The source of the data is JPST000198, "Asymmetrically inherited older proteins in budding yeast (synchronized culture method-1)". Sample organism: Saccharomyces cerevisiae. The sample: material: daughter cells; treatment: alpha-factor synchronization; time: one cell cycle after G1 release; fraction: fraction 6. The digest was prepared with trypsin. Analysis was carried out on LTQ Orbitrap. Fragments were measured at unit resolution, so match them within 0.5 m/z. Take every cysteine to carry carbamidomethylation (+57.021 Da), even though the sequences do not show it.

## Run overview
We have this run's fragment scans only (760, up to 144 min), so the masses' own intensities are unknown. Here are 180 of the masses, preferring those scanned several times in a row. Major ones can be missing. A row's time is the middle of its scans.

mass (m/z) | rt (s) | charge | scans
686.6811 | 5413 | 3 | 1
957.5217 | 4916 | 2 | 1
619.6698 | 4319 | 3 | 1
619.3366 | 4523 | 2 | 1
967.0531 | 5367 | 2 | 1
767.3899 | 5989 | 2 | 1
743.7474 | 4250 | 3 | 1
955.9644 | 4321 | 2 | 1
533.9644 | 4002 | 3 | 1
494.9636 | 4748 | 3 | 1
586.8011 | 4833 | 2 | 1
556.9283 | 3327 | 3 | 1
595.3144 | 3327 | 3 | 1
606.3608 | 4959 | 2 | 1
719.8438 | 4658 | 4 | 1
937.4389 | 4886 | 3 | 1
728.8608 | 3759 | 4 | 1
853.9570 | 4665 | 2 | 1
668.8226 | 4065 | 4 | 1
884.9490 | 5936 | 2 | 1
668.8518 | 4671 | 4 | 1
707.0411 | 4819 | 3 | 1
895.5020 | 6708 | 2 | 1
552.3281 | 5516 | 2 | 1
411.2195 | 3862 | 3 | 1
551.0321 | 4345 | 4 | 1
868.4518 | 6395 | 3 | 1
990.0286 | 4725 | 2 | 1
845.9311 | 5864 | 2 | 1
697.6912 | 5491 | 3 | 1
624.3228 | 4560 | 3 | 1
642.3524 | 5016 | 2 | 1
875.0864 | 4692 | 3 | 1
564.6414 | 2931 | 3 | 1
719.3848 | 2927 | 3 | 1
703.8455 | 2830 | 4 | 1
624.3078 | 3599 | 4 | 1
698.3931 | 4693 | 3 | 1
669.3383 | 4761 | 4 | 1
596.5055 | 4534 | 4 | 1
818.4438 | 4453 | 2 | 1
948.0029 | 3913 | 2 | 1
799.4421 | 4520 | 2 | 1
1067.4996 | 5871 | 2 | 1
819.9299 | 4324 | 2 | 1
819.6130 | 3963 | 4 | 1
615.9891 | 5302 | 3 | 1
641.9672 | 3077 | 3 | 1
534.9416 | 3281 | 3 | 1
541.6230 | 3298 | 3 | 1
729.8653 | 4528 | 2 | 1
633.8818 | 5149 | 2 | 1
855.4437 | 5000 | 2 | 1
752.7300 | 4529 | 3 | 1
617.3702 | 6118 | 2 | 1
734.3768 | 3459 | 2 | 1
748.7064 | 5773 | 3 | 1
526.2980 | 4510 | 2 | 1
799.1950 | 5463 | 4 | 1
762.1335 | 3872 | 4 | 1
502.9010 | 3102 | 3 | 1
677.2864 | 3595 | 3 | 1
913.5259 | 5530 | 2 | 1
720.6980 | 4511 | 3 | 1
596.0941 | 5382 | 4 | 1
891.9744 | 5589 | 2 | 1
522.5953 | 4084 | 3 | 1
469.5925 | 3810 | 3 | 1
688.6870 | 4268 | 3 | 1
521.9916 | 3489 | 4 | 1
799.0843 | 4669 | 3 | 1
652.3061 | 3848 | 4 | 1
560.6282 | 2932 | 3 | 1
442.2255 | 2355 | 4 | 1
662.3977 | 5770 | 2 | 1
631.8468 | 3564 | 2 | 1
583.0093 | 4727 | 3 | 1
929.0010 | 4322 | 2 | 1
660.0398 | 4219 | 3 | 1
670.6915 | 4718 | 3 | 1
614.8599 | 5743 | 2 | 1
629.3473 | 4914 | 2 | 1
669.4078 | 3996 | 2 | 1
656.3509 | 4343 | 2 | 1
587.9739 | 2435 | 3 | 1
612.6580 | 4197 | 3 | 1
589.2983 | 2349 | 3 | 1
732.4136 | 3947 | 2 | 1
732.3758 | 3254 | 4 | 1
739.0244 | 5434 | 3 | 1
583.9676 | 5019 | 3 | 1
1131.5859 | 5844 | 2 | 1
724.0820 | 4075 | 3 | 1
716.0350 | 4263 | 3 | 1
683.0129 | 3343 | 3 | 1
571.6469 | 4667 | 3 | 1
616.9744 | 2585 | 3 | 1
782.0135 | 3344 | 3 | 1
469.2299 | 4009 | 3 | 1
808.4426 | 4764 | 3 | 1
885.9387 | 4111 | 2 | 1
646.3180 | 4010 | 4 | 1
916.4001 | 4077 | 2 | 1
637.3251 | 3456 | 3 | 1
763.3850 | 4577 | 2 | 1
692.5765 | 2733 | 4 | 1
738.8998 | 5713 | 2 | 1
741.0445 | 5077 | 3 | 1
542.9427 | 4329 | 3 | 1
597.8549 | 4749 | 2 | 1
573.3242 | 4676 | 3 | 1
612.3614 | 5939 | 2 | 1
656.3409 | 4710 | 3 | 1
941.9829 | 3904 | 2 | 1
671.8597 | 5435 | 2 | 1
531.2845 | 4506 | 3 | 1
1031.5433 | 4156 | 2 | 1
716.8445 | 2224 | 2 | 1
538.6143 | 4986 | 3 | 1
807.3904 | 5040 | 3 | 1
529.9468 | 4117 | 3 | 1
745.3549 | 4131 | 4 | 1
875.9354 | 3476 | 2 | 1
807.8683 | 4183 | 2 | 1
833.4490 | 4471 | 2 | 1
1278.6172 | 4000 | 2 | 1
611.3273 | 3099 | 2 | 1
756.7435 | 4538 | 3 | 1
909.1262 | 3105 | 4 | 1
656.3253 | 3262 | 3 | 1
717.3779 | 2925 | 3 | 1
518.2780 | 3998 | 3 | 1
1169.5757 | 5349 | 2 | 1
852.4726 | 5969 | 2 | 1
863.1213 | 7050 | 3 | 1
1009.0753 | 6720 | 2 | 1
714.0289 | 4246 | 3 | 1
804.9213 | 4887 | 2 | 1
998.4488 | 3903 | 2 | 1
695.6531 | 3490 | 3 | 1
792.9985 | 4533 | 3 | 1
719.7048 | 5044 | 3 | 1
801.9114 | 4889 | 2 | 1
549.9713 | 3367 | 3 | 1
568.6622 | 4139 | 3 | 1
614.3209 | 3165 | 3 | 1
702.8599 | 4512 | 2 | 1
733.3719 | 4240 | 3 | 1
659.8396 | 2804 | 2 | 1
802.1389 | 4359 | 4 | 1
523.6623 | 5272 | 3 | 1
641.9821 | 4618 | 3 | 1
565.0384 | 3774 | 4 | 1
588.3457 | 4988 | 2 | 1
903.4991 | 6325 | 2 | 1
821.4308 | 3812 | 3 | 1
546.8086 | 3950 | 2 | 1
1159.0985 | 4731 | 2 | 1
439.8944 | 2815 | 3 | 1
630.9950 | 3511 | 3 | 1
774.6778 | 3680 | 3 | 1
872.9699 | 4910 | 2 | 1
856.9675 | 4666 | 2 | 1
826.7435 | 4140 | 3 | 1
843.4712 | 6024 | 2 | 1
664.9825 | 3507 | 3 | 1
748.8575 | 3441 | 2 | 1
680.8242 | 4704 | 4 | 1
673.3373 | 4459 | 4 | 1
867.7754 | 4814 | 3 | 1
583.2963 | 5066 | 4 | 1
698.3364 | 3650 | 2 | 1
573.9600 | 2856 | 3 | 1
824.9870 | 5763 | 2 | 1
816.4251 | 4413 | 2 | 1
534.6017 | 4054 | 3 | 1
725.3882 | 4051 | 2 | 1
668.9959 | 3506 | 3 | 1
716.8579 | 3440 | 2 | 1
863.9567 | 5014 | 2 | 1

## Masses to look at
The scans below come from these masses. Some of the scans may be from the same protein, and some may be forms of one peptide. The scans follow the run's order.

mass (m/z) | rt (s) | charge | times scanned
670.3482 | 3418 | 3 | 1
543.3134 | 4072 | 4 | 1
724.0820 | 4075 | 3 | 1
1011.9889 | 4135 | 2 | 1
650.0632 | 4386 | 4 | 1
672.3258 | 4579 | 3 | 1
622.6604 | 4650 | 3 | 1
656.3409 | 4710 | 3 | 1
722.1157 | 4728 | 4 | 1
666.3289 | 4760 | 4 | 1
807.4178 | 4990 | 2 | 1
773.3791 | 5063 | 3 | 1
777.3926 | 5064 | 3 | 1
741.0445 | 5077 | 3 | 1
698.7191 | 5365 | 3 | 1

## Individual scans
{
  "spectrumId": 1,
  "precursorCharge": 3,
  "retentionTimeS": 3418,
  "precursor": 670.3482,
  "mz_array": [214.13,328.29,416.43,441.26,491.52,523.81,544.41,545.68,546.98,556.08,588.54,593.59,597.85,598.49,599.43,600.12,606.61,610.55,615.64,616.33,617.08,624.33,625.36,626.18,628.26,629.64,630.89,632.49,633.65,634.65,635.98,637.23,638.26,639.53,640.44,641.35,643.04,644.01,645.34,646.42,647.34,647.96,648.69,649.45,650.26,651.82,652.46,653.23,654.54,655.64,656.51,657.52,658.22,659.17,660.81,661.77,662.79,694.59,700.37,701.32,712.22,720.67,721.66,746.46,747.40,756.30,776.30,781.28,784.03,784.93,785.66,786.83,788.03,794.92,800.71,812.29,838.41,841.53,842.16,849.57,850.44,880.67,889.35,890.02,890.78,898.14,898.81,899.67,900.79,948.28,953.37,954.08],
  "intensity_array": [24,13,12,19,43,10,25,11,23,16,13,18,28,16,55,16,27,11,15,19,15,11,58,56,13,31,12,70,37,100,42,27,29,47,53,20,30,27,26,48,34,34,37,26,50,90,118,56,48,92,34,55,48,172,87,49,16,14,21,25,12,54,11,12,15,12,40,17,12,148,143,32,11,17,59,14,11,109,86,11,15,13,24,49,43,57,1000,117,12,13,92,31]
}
Peptide candidates:
1. NVNIEDITEPKPDKPSGR	99%
What each peak is:
y16++ 898.81
y6 659.17
y14++ 784.93
y15++ 841.53
y9++ 491.52
y5 544.41

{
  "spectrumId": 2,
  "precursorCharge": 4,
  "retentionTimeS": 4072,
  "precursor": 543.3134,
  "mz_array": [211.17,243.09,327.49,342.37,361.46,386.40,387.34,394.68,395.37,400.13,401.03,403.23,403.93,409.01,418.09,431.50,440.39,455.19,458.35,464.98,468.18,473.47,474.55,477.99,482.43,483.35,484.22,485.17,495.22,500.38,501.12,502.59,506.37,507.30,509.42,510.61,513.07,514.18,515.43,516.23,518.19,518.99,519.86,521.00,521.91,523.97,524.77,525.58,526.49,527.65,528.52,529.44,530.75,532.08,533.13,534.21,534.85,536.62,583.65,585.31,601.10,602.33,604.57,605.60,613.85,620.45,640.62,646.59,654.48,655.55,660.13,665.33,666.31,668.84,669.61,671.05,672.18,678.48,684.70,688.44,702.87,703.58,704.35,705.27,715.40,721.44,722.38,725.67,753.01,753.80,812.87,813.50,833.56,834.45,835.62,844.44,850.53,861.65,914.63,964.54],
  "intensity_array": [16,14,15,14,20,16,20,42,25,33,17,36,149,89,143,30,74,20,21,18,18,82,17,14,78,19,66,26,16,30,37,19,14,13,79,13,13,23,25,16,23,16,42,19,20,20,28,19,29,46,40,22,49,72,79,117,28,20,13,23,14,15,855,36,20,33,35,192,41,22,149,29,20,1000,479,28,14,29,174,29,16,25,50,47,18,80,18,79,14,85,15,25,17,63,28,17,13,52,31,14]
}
Peptide candidates:
1. LNK[+6.0201]EETIELAR[+6.0201]PVLQQDR[+6.0201]	85%
2. other	15%
What each peak is:
y11++ 668.84
y10++ 604.57
b11-H2O++ 646.59
y11-H2O++ 660.13
b7++ 418.09
y4-H2O 534.21
b7-H2O++ 409.01
b13++ 753.80
b4-H2O or b8-H2O++ 473.47
b6 721.44
y12++ 725.67
b7 834.45
y7 861.65
b5 620.45
y5 665.33
b7 isotope 835.62
b6 isotope 722.38

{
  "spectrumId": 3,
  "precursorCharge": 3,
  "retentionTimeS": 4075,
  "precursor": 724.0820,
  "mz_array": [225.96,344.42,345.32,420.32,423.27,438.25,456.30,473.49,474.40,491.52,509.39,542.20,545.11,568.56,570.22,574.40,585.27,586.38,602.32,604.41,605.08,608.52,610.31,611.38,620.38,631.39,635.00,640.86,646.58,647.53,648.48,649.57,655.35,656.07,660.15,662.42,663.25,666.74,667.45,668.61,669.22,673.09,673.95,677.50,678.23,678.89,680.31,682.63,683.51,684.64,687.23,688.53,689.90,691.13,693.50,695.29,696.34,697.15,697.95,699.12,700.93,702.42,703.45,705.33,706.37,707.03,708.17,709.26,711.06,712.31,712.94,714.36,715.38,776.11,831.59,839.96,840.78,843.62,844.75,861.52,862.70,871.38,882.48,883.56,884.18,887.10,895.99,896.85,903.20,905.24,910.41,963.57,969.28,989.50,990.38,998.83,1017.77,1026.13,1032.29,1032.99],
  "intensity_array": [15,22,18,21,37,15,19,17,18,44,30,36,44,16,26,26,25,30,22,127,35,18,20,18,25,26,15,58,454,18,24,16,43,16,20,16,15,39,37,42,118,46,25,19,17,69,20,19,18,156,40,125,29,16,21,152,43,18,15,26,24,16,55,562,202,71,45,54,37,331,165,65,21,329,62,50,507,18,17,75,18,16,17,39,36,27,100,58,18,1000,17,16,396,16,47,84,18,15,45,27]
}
The same neutral mass as scan 2, in a different charge state and at about the same time. The peaks in common include that scan's b5, y7, y10++ and y11++.
Peptide candidates:
1. LNK[+6.0201]EETIELAR[+6.0201]PVLQQDR[+6.0201]	75%
2. other	25%
What each peak is:
y15++ 905.24
y14++ 840.78
b11-H2O++ 646.58
y13++ 776.11
b12-H2O++ or b12-NH3++ 695.29
y10++ 604.41
y11++ 669.22
y15-H2O++ 895.99
y7 861.52
b11++ 655.35
b10++ 574.40
b5 620.38
b5-H2O 602.32
y7 isotope 862.70

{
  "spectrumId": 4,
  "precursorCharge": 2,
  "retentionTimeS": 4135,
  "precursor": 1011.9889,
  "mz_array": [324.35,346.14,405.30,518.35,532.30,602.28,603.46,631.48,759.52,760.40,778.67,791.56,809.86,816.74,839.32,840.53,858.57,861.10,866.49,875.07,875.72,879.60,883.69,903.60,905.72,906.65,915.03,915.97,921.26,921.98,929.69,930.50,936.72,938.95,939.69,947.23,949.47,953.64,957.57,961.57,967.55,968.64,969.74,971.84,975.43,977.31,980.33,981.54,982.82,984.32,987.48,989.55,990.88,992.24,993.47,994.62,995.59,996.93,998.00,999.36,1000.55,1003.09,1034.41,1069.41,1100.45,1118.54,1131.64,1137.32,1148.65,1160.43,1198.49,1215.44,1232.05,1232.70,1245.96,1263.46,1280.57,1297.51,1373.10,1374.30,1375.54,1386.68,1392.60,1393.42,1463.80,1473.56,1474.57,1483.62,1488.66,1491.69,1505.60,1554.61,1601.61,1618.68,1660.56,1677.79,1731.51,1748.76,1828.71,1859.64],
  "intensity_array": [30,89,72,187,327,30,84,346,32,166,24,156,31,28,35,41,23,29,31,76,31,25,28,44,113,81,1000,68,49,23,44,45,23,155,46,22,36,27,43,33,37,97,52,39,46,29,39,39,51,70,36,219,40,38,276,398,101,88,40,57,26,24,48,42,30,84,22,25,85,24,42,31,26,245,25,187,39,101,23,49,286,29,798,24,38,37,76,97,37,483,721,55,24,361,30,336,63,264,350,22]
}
Peptide candidates:
1. GHPIIICNENDEVWAQK	99%
What each peak is:
y15++ 915.03
y11 1392.60
y12 1505.60
b13 1491.69
y13 1618.68
y15 1828.71
b6 or y5 631.48
b14 1677.79
y4 532.30
b12-NH3 or y11-NH3 1375.54
b15 1748.76
y10 1232.70
y8 989.55
b11 1263.46
b5 518.35
y6 760.40
b7 791.56
b16++ 938.95
b8 905.72
y3 346.14
b10 1148.65
a6 603.46
y9 1118.54
b8 isotope 906.65
b13-NH3 1474.57
b4 405.30
b9 1034.41
b13-H2O 1473.56
y12-NH3 1488.66
y13++ 809.86
y9-H2O 1100.45
p-H2O++ 1003.09
y11 isotope 1393.42
b10-NH3 1131.64

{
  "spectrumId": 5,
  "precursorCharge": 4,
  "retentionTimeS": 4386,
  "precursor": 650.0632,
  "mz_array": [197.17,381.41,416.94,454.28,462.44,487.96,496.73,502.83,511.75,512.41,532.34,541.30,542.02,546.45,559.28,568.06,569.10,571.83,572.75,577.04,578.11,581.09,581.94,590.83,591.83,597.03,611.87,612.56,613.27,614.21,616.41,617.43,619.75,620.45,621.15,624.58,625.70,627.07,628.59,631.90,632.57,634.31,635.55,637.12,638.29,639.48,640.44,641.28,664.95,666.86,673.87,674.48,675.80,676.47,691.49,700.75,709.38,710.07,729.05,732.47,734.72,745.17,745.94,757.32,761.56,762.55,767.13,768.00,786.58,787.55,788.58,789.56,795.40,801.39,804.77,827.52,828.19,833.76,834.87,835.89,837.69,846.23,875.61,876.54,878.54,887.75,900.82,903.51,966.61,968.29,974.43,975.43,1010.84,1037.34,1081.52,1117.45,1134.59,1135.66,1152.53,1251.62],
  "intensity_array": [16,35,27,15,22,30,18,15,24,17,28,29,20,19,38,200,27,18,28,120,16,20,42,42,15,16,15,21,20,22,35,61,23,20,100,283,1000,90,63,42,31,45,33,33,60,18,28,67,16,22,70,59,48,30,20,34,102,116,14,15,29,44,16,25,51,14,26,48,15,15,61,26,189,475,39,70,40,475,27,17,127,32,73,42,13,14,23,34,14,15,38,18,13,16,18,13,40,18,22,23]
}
Peptide candidates:
1. VPTVEHEDDSAAVICVNGSHVSFK	90%
What each peak is:
y22+++ 801.39
y23+++ 833.76
y11++ 624.58
y10++ 568.06
y22-H2O+++ 795.40
y13++ 709.38
y8 875.61
y5 617.43
y15++ 788.58
y7 761.56
y14++ 745.17
y8 isotope 876.54
y10 1134.59
y17++ 903.51
y16++ 846.23
b12 1251.62
y4-H2O 462.44
y10 isotope 1135.66
y7 isotope 762.55

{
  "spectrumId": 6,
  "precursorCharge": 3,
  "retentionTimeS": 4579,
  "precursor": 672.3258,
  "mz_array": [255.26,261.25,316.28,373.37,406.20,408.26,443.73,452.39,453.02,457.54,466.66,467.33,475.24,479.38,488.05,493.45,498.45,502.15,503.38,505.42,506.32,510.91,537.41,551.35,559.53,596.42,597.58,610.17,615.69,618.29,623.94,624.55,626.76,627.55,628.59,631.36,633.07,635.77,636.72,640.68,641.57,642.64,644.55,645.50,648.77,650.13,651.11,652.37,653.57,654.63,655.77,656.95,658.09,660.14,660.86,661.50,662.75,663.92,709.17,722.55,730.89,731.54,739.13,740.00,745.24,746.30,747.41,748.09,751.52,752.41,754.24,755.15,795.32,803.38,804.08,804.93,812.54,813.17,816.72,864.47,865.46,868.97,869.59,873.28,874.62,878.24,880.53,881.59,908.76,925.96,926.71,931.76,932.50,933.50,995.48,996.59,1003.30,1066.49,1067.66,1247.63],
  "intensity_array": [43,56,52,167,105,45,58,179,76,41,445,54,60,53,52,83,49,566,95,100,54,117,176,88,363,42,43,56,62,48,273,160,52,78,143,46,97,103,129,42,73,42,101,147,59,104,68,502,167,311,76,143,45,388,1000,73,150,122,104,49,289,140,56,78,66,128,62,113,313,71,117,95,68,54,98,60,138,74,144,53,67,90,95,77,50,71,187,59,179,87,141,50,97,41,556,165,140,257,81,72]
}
Peptide candidates:
1. QAAIHQNWADEVDYLNK	99%
What each peak is:
y8 995.48
y5 652.37
b10-H2O++ 559.53
y6 751.52
b13-H2O++ 730.89
b11-H2O++ or y16-H2O+++ 623.94
y9 1066.49
y7 880.53
y15++ 908.76
y4 537.41
y8 isotope 996.59
y13++ 816.72
b14-H2O++ 812.54
b9++ 510.91
y12++ 748.09
b11++ 633.07
b8-NH3 932.50
b15-H2O++ 868.97
b16-H2O++ 925.96
y9 isotope 1067.66
b13++ 740.00
b11-NH3 1247.63
y6 isotope 752.41
y7 isotope 881.59
y2 261.25
y10++ 626.76
y8++ 498.45
b6-H2O 631.36
b8-NH3 isotope 933.50

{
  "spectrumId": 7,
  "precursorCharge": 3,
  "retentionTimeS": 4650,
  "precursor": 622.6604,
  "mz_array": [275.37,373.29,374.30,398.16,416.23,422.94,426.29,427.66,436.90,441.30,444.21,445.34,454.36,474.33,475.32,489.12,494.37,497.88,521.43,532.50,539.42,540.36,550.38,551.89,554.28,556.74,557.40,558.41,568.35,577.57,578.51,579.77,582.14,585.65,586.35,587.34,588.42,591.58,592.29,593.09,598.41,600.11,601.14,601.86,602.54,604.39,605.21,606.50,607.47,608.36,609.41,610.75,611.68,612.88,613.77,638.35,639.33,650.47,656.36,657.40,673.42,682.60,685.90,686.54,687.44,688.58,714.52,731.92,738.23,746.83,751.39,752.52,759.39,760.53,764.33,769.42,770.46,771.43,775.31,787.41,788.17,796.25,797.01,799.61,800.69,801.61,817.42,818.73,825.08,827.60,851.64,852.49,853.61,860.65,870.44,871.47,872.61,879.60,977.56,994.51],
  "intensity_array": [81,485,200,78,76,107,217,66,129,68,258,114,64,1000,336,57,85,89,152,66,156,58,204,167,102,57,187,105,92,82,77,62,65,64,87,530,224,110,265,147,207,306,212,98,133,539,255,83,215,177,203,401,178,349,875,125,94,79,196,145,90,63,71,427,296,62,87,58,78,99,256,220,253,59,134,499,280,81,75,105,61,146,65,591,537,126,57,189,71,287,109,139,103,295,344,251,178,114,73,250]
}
Peptide candidates:
1. LVKPSSFIDDNEFVQK	99%
What each peak is:
b15++ 860.65
y14++ 827.60
b7 759.39
y8 994.51
b10++ 551.89
y4 521.43
y6 764.33
b8++ 436.90
y7 879.60
y9++ 554.28
b13++ 746.83
b12++ 673.42
y8++ 497.88
b9++ 494.37
y2 275.37
y5 650.47
b7 isotope 760.53

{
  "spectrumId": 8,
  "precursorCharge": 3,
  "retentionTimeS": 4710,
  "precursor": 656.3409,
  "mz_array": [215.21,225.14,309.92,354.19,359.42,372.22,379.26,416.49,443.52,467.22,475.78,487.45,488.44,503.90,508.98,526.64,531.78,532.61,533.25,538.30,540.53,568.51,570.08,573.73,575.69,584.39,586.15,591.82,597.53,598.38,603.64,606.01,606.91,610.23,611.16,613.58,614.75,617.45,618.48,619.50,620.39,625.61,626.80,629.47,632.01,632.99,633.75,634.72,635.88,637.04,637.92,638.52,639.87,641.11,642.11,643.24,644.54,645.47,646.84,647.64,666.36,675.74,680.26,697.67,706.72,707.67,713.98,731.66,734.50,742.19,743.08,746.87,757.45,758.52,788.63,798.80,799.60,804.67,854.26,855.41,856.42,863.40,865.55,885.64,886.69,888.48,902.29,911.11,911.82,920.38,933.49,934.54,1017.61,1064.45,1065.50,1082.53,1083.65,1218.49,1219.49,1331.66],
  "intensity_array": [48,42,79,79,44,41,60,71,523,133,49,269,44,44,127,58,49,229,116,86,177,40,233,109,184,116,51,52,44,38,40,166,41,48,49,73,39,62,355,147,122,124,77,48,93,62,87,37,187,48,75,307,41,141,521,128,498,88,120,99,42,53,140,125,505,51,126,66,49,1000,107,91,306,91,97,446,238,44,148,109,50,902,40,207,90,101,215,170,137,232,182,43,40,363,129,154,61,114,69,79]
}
Peptide candidates:
1. EIELAEHEMPGLMAIRK	99%
What each peak is:
y13++ 742.19
y15++ 863.40
y8++ 443.52
y11++ 642.11
y12++ 706.72
y14++ 798.80
y5 618.48
y4 487.45
y8 885.64
b8-H2O 933.49
b9 1082.53
y15-H2O++ 854.26
y5 isotope 619.50
b4-H2O or b8-H2O++ 467.22
y9++ 508.98
y12-H2O++ 697.67
y10++ 573.73
y7 788.63
y8 isotope 886.69
b5-H2O 538.30
b3-H2O 354.19
y5++ 309.92
y3 416.49
y6 731.66
b9 isotope 1083.65
a2 215.21
y4 isotope 488.44
b8-H2O isotope 934.54
b2-H2O 225.14
b3 372.22

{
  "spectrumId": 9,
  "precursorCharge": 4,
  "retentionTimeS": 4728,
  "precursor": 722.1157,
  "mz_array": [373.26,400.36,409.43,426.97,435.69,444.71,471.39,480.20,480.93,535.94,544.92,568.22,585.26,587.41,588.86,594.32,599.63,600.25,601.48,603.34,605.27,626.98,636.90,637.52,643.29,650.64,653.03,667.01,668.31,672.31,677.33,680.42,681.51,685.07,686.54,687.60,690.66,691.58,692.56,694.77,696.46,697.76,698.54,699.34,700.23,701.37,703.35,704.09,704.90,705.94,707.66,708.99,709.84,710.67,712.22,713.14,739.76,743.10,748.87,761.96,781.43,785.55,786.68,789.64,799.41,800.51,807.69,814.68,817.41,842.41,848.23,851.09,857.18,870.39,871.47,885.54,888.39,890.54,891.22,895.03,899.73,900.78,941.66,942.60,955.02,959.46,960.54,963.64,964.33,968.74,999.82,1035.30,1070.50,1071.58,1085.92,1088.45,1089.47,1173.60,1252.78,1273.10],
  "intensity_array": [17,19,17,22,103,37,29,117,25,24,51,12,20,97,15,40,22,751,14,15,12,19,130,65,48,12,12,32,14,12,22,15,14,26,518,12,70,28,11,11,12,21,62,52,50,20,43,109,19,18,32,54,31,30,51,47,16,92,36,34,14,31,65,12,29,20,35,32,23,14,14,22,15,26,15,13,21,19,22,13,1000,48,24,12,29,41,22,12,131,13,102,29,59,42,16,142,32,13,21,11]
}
Peptide candidates:
1. QNTTSAITAAEPESLVVPIHVQGDHDR	99%
What each peak is:
y16++ 899.73
y16+++ 600.25
y12++ 686.54
b11 1088.45
y17++ 964.33
y11++ 636.90
b10++ 480.20
y18++ 999.82
y10++ 587.41
y13++ 743.10
b11-H2O 1070.50
b10 959.46
b11 isotope 1089.47
b8-H2O 799.41
b9-H2O 870.39
b8 817.41
b10 isotope 960.54
y15++ 851.09
b9 888.39
b9-H2O isotope 871.47

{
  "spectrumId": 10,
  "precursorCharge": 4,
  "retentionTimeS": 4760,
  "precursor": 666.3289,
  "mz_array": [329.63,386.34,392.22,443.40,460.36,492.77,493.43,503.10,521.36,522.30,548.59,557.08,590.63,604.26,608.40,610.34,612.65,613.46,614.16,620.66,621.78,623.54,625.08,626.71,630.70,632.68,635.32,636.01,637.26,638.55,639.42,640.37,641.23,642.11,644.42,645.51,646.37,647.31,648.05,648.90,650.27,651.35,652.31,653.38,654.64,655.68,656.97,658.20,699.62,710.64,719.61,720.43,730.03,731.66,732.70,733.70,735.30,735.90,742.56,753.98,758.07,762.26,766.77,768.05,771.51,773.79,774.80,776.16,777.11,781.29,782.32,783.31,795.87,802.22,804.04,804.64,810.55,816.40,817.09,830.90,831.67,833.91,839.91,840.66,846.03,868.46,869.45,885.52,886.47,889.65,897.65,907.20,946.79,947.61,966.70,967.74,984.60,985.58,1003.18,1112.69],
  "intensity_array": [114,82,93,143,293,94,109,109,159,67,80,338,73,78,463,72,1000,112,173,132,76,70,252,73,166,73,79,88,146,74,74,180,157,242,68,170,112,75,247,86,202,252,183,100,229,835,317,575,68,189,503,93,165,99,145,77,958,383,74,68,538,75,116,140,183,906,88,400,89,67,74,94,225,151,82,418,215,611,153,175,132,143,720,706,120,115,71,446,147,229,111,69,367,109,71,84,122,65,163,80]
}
Peptide candidates:
1. TDKDGRPVYFEELGAVNLHEMNK	99%
What each peak is:
y19+++ 735.30
y20+++ 773.79
y5 658.20
b20+++ 758.07
b12++ 719.61
y7 885.52
b14++ 804.64
b13++ 776.16
b17++ 946.79
y10++ 557.08
b4 460.36
b16++ 889.65
y6 771.51
y5-H2O 640.37
b18++ 1003.18
y4 521.36
y7 isotope 886.47
y8 984.60
y7-NH3 868.46
y15++ 897.65
y3 392.22
y10 1112.69
y8-H2O 966.70
y4 isotope 522.30
y8 isotope 985.58

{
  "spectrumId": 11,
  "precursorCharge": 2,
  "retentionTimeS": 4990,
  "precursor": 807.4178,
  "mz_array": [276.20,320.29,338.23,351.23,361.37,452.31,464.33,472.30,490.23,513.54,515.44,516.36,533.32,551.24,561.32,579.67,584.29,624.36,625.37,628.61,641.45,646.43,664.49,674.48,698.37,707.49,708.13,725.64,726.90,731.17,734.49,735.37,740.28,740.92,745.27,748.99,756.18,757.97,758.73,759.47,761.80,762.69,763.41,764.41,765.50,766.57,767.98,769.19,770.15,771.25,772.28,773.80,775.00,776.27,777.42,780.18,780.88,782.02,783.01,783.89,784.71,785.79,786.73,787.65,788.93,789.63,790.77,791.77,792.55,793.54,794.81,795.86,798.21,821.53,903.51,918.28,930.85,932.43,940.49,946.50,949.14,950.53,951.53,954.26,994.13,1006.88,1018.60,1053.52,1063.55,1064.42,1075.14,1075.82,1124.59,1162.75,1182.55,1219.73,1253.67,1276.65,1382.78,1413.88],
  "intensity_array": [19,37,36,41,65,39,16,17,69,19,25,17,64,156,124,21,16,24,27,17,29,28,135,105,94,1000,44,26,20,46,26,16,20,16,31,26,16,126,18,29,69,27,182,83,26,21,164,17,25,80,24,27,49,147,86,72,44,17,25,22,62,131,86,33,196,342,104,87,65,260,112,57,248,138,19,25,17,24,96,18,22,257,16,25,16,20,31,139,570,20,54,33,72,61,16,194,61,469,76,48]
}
Peptide candidates:
1. VTHGGVLEFIAEEGR	99%
What each peak is:
y13++ 707.49
y9 1063.55
y12 1276.65
b8 793.54
y8 950.53
y11 1219.73
b6 551.24
b10 1053.52
y7 821.53
b7 664.49
y14++ 757.97
y5 561.32
y6 674.48
b9 940.49
y13-H2O++ 698.37
b13 1382.78
b11 1124.59
y4 490.23
y3 361.37
b6-H2O 533.32
b12 1253.67
y10 1162.75
y13 1413.88
b5 452.31
b3-H2O 320.29
b3 338.23
b7-H2O 646.43
y8-H2O 932.43
y9 isotope 1064.42
y8 isotope 951.53

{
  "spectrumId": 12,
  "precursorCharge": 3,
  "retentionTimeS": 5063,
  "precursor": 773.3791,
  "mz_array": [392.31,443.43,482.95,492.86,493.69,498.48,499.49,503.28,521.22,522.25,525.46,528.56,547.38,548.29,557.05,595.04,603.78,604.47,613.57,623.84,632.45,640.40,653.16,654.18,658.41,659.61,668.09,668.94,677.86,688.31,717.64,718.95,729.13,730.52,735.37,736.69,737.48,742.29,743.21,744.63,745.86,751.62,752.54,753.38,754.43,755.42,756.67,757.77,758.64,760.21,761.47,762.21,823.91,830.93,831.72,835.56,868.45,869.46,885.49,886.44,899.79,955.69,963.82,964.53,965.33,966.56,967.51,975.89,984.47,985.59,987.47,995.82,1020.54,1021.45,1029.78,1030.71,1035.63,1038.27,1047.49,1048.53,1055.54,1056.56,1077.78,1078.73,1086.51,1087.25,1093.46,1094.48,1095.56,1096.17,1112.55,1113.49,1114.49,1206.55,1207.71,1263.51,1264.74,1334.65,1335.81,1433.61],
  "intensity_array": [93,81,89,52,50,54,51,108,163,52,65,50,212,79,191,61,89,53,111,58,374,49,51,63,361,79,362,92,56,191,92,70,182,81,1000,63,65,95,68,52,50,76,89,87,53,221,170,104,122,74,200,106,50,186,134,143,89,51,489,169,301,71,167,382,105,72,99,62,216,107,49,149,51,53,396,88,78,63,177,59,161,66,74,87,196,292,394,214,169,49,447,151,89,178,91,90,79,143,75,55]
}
Against scan 10, the neutral mass is about 344.17 Da lighter. Recurring here: that scan's y3, y4, y5, y7, y8, y10, y10++ and y19+++. Shifted by that mass, divided by the ion's charge: that scan's b12++ to 547.38 (b9++ here), b13++ to 603.78 (b10++ here), b14++ to 632.45 (b11++ here), b16++ to 717.64 (b13++ here), b18++ to 830.93 (b15++ here).
Peptide candidates:
1. DGRPVYFEELGAVNLHEMNK	99%
What each peak is:
y19+++ 735.37
y7 885.49
y10 1112.55
b18++ 1029.78
b9 1093.46
b11++ 632.45
b12++ 668.09
y5 658.41
b16++ 899.79
y8 984.47
b9 isotope 1094.48
b9++ 547.38
b19++ 1086.51
y10++ 557.05
b6 688.31
b15++ 830.93
b10 1206.55
y7 isotope 886.44
b17++ 963.82
y4 521.22
y9 1055.54
y10 isotope 1113.49
y17++ 995.82
b12 1334.65
y11++ 613.57
y8 isotope 985.59
y13++ 742.29
y3 392.31
b13++ 717.64
b10 isotope 1207.71
b11 1263.51
b10++ 603.78
b8++ 482.95
y7++ 443.43
b12 isotope 1335.81
y9 isotope 1056.56
y12++ 677.86
b13 1433.61
y4 isotope 522.25
y8++ 492.86

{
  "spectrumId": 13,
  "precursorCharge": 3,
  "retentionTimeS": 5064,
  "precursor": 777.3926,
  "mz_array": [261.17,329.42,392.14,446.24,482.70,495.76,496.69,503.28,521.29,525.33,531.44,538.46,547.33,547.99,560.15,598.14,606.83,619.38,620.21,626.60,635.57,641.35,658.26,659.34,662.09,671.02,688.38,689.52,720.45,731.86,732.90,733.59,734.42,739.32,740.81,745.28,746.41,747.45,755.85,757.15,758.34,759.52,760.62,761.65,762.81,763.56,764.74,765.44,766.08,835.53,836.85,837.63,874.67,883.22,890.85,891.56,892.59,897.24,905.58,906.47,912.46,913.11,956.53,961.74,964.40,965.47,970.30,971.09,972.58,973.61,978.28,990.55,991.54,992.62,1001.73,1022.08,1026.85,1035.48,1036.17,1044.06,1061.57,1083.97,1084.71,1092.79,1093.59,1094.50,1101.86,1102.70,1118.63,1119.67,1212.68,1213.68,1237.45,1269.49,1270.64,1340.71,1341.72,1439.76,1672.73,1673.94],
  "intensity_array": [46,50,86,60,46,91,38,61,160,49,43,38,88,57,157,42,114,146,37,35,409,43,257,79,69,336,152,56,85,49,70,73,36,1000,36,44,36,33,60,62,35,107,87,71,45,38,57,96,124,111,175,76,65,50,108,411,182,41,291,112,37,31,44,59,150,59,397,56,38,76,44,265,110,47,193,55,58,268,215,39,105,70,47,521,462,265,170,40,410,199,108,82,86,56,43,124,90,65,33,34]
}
Peptide candidates:
1. DGR[+6.0201]PVYFEELGAVNLHEMNK[+6.0201]	85%
2. other	15%
What each peak is:
y19+++ 739.32
y7 891.56
y10 1118.63
b11++ 635.57
b8 970.30
b12++ 671.02
y8 990.55
y10 isotope 1119.67
y7 isotope 892.59
y10++ 560.15
b12 1340.71
b10++ 606.83
y8 isotope 991.54
b10 1212.68
y6-H2O 759.52
y9 1061.57
y8++ 495.76
b12 isotope 1341.72
b13++ or y18+++ 720.45
b10 isotope 1213.68
y8-NH3 973.61
b13 1439.76
y7++ 446.24
y8-H2O 972.58

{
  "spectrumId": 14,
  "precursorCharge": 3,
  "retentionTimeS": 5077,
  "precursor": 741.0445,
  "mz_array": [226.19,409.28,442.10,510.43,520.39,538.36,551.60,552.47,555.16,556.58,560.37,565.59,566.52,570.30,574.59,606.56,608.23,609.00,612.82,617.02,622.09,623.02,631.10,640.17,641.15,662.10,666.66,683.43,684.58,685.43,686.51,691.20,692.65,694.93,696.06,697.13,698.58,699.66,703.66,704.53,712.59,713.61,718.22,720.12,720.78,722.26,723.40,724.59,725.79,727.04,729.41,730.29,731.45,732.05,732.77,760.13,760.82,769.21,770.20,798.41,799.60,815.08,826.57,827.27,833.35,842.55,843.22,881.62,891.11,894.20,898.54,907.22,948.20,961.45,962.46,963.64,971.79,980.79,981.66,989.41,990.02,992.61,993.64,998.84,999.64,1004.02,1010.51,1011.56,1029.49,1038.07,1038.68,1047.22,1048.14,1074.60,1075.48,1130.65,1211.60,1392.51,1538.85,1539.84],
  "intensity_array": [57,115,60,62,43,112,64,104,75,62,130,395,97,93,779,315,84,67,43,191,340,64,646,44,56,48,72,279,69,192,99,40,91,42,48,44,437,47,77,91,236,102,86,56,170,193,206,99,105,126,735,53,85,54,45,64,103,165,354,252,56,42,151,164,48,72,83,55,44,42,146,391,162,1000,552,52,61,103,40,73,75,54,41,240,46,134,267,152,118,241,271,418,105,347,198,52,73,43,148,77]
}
Peptide candidates:
1. KPTNEIPTEHIYLFEFDK	99%
What each peak is:
y7 961.45
b10++ 574.59
b11++ 631.10
y7 isotope 962.46
y17+++ 698.58
y17++ 1047.22
b10-H2O++ 565.59
b15++ 907.22
y12++ 770.20
y8 1074.60
b11-H2O++ 622.09
y9++ 606.56
b6 683.43
b9 1010.51
y6 798.41
b17++ or y17-H2O++ 1038.07
y16++ 998.84
b12++ or y11-H2O++ 712.59
y8 isotope 1075.48
y5 685.43
b13++ 769.21
y15++ 948.20
b9 isotope 1011.56
y13++ 826.57
y12 1538.85
b17-NH3++ or b17-H2O++ 1029.49
y3 409.28
y4 538.36
b16++ 980.79
y5 isotope 686.51
b5 570.30
y12 isotope 1539.84
y9 1211.60
b14++ 842.55
b6 isotope 684.58
b2 226.19
y6 isotope 799.60
b8 881.62
b9-H2O 992.61
y14++ 891.11
b9-H2O isotope 993.64

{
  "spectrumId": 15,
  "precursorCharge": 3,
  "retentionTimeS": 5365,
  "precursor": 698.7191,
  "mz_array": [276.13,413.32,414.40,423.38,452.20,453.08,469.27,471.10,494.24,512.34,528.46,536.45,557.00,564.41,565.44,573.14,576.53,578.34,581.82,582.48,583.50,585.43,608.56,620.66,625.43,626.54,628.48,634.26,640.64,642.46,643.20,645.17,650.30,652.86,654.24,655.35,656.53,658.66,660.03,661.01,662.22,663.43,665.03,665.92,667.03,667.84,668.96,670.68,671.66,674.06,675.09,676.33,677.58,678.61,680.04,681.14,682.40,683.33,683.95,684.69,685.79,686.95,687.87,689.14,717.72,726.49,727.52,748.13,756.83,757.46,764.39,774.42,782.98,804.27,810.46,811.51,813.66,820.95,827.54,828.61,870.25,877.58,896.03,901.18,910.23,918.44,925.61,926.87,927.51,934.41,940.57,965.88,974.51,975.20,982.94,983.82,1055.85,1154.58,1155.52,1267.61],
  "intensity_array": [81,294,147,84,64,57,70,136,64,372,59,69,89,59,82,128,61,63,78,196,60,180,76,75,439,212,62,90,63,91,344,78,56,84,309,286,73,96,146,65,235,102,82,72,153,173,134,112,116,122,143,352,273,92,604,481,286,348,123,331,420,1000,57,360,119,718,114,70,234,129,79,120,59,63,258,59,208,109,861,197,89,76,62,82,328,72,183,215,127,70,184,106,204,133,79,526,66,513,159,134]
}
Peptide candidates:
1. KLNLILDDGGDLTTLVHEK	99%
What each peak is:
y7 827.54
y6 726.49
y18++ 983.82
b11 1154.58
y5 625.43
y4 512.34
y12++ 643.20
b13++ 684.69
b17++ 910.23
y3 413.32
y7-NH3 or b7 810.46
y14++ 756.83
y5 isotope 626.54
y15++ 813.66
b18++ or y18-H2O++ 974.51
y7 isotope 828.61
b5 582.48
y8 940.57
b8 925.61
y11++ 585.43
b11 isotope 1155.52
y6 isotope 727.52
y16++ 870.25
y10++ 557.00
b17-H2O++ 901.18
b5-NH3 565.44
y2 276.13
b4 469.27
y4-H2O 494.24
b5 isotope 583.50
y9++ 528.46
b15-H2O++ 782.98
b5-H2O 564.41

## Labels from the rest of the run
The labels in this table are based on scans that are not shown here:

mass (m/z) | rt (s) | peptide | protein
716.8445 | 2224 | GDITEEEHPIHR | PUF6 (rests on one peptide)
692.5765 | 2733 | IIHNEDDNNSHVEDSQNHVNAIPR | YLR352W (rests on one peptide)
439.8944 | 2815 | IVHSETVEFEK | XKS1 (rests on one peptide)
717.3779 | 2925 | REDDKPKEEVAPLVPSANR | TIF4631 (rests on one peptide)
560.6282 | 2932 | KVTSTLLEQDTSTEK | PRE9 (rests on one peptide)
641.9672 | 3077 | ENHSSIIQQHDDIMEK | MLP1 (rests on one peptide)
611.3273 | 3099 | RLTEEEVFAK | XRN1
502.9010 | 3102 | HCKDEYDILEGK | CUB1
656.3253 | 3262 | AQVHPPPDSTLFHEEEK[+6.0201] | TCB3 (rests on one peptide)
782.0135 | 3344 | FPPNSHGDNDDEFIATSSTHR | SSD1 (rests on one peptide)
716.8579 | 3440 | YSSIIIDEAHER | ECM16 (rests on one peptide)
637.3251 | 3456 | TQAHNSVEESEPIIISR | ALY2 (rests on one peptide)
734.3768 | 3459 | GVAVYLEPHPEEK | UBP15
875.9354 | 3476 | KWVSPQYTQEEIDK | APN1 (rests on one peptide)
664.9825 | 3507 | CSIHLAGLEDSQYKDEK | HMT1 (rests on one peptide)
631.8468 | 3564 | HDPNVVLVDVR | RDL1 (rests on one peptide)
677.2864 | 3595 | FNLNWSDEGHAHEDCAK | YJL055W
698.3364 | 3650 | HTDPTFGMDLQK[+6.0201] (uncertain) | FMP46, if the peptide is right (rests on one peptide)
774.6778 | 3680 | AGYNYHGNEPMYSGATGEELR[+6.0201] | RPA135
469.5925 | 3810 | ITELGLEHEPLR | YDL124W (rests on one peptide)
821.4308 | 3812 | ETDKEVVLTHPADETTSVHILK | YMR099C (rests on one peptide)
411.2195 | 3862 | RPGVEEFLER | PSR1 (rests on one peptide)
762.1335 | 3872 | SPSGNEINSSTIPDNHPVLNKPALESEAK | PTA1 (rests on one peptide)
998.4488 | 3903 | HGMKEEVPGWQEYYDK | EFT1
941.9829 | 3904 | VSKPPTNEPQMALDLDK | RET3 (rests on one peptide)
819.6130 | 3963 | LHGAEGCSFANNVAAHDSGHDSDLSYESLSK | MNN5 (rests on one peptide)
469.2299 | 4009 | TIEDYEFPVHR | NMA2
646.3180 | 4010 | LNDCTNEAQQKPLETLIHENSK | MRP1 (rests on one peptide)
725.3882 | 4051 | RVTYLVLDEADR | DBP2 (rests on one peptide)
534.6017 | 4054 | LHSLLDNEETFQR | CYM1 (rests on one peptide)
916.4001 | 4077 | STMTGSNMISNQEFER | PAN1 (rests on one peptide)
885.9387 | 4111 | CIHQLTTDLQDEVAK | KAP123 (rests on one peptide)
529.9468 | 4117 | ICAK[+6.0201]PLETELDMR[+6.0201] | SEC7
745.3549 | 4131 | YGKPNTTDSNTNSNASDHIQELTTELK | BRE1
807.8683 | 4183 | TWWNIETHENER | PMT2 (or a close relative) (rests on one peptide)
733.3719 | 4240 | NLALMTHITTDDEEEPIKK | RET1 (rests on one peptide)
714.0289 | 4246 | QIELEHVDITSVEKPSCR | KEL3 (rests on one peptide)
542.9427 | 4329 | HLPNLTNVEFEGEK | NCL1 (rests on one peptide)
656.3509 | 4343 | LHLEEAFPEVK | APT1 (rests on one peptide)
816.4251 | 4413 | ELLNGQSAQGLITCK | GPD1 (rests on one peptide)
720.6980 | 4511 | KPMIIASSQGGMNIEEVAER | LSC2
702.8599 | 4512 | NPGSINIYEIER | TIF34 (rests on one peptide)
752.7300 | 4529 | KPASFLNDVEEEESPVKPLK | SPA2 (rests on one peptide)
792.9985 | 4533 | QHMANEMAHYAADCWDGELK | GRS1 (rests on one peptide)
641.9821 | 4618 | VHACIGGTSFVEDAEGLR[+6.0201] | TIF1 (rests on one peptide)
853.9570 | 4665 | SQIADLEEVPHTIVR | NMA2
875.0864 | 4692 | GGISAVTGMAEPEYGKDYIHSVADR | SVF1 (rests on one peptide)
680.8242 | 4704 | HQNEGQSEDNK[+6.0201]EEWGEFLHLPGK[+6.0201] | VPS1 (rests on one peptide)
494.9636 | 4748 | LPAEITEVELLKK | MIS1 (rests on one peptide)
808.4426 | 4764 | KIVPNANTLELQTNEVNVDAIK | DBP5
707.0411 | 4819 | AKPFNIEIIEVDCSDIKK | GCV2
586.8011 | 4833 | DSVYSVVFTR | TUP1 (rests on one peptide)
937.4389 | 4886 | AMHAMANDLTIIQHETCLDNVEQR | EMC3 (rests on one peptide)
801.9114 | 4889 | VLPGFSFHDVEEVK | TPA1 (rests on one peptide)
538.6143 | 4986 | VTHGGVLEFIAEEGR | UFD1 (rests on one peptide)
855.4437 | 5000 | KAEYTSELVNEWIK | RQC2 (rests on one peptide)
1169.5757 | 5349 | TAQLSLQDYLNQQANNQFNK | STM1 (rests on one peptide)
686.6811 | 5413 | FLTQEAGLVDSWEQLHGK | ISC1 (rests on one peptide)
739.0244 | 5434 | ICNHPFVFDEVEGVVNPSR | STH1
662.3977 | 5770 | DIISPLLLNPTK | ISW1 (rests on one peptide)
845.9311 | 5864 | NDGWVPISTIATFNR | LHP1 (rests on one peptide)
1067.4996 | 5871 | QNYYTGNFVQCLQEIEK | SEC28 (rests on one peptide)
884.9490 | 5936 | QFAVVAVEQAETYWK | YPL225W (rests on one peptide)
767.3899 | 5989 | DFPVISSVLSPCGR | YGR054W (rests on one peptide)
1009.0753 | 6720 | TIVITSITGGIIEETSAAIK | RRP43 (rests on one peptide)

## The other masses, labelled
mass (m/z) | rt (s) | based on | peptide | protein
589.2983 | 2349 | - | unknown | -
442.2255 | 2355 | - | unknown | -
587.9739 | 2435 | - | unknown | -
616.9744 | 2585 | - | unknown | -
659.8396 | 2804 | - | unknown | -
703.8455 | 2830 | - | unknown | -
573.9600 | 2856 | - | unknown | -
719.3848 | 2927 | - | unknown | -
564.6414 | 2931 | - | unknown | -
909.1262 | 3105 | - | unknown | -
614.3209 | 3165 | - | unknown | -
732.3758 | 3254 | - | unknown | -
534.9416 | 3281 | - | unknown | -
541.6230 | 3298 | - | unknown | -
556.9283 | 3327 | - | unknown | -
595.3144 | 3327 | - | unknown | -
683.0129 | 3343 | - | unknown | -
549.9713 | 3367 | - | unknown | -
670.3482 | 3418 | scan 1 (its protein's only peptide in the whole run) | NVNIEDITEPKPDKPSGR | ESC2 (rests on one peptide)
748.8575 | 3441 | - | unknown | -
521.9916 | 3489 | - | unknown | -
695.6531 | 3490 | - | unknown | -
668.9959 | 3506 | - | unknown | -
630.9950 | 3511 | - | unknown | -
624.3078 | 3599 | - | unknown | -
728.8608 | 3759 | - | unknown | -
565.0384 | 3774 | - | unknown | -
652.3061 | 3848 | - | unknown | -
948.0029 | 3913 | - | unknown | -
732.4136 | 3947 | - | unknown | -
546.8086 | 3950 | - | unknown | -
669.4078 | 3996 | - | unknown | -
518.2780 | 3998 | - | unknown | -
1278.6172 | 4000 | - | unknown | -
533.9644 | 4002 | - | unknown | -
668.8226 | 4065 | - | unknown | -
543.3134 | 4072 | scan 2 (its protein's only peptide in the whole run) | LNK[+6.0201]EETIELAR[+6.0201]PVLQQDR[+6.0201] | CHC1 (rests on one peptide)
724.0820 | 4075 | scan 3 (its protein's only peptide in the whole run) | LNK[+6.0201]EETIELAR[+6.0201]PVLQQDR[+6.0201] (uncertain) | CHC1, if the peptide is right (rests on one peptide)
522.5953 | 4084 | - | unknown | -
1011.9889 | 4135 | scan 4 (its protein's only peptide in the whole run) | GHPIIICNENDEVWAQK | GFA1 (rests on one peptide)
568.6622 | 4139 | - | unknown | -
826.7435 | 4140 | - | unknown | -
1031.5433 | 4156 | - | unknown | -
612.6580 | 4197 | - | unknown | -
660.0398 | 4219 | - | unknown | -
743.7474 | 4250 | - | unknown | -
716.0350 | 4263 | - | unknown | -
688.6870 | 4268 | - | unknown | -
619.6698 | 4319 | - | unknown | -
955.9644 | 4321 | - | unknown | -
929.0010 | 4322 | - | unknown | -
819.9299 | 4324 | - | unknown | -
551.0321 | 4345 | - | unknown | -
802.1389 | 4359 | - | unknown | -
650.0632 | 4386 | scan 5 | VPTVEHEDDSAAVICVNGSHVSFK | -
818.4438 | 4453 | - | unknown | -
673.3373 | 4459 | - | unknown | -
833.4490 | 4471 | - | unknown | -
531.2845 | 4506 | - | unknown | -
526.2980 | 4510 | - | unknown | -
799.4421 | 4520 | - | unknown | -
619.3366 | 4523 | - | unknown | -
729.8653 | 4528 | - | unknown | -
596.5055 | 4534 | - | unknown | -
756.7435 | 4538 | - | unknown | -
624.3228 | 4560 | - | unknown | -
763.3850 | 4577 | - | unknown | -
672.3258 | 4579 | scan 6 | QAAIHQNWADEVDYLNK | SPE2
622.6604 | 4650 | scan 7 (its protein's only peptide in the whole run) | LVKPSSFIDDNEFVQK | INP52 (rests on one peptide)
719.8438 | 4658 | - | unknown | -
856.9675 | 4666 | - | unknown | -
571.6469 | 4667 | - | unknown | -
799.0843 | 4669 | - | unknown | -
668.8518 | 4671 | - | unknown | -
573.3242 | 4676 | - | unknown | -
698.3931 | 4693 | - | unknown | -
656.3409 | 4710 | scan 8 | EIELAEHEMPGLMAIRK | SAH1
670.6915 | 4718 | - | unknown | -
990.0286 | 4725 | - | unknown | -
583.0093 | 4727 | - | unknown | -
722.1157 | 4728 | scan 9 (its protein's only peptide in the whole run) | QNTTSAITAAEPESLVVPIHVQGDHDR | YER034W (rests on one peptide)
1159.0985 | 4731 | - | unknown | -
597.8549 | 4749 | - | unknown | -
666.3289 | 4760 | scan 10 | TDKDGRPVYFEELGAVNLHEMNK | SEC14
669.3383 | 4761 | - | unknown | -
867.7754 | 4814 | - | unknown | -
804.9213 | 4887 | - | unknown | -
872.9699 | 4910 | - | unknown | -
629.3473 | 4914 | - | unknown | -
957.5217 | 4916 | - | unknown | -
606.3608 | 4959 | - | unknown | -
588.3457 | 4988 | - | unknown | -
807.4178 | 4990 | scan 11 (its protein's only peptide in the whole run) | VTHGGVLEFIAEEGR | UFD1 (rests on one peptide)
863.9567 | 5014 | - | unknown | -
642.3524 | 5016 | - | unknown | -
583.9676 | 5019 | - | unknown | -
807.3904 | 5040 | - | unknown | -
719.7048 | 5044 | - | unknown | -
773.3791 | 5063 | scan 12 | DGRPVYFEELGAVNLHEMNK | SEC14
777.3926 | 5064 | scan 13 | DGR[+6.0201]PVYFEELGAVNLHEMNK[+6.0201] | SEC14
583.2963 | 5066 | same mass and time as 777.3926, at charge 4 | DGR[+6.0201]PVYFEELGAVNLHEMNK[+6.0201] | SEC14
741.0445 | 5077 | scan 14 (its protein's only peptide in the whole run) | KPTNEIPTEHIYLFEFDK | EFM5 (rests on one peptide)
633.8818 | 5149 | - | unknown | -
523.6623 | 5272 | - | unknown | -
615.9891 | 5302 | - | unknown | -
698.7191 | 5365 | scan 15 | KLNLILDDGGDLTTLVHEK | SAH1
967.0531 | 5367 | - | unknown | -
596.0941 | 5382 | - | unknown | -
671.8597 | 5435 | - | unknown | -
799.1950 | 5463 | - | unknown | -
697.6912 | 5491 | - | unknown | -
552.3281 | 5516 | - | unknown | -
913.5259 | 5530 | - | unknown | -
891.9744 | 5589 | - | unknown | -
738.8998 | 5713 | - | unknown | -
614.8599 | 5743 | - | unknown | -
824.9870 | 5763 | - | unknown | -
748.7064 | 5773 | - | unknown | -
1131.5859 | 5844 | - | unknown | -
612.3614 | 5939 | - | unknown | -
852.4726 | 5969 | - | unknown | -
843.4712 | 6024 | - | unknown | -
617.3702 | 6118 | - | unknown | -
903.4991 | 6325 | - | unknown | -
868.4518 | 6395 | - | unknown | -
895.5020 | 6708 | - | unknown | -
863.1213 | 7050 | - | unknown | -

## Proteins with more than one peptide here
- Scans 8 and 15: 2 peptides of Adenosylhomocysteinase (SAH1, P39954). These scans cover residues 22-38 and 127-145 of its 449 residues.
- Scans 10, 12 and 13: 2 peptides of SEC14 cytosolic factor (SEC14, P24280). These scans cover residues 114-136 of its 304 residues.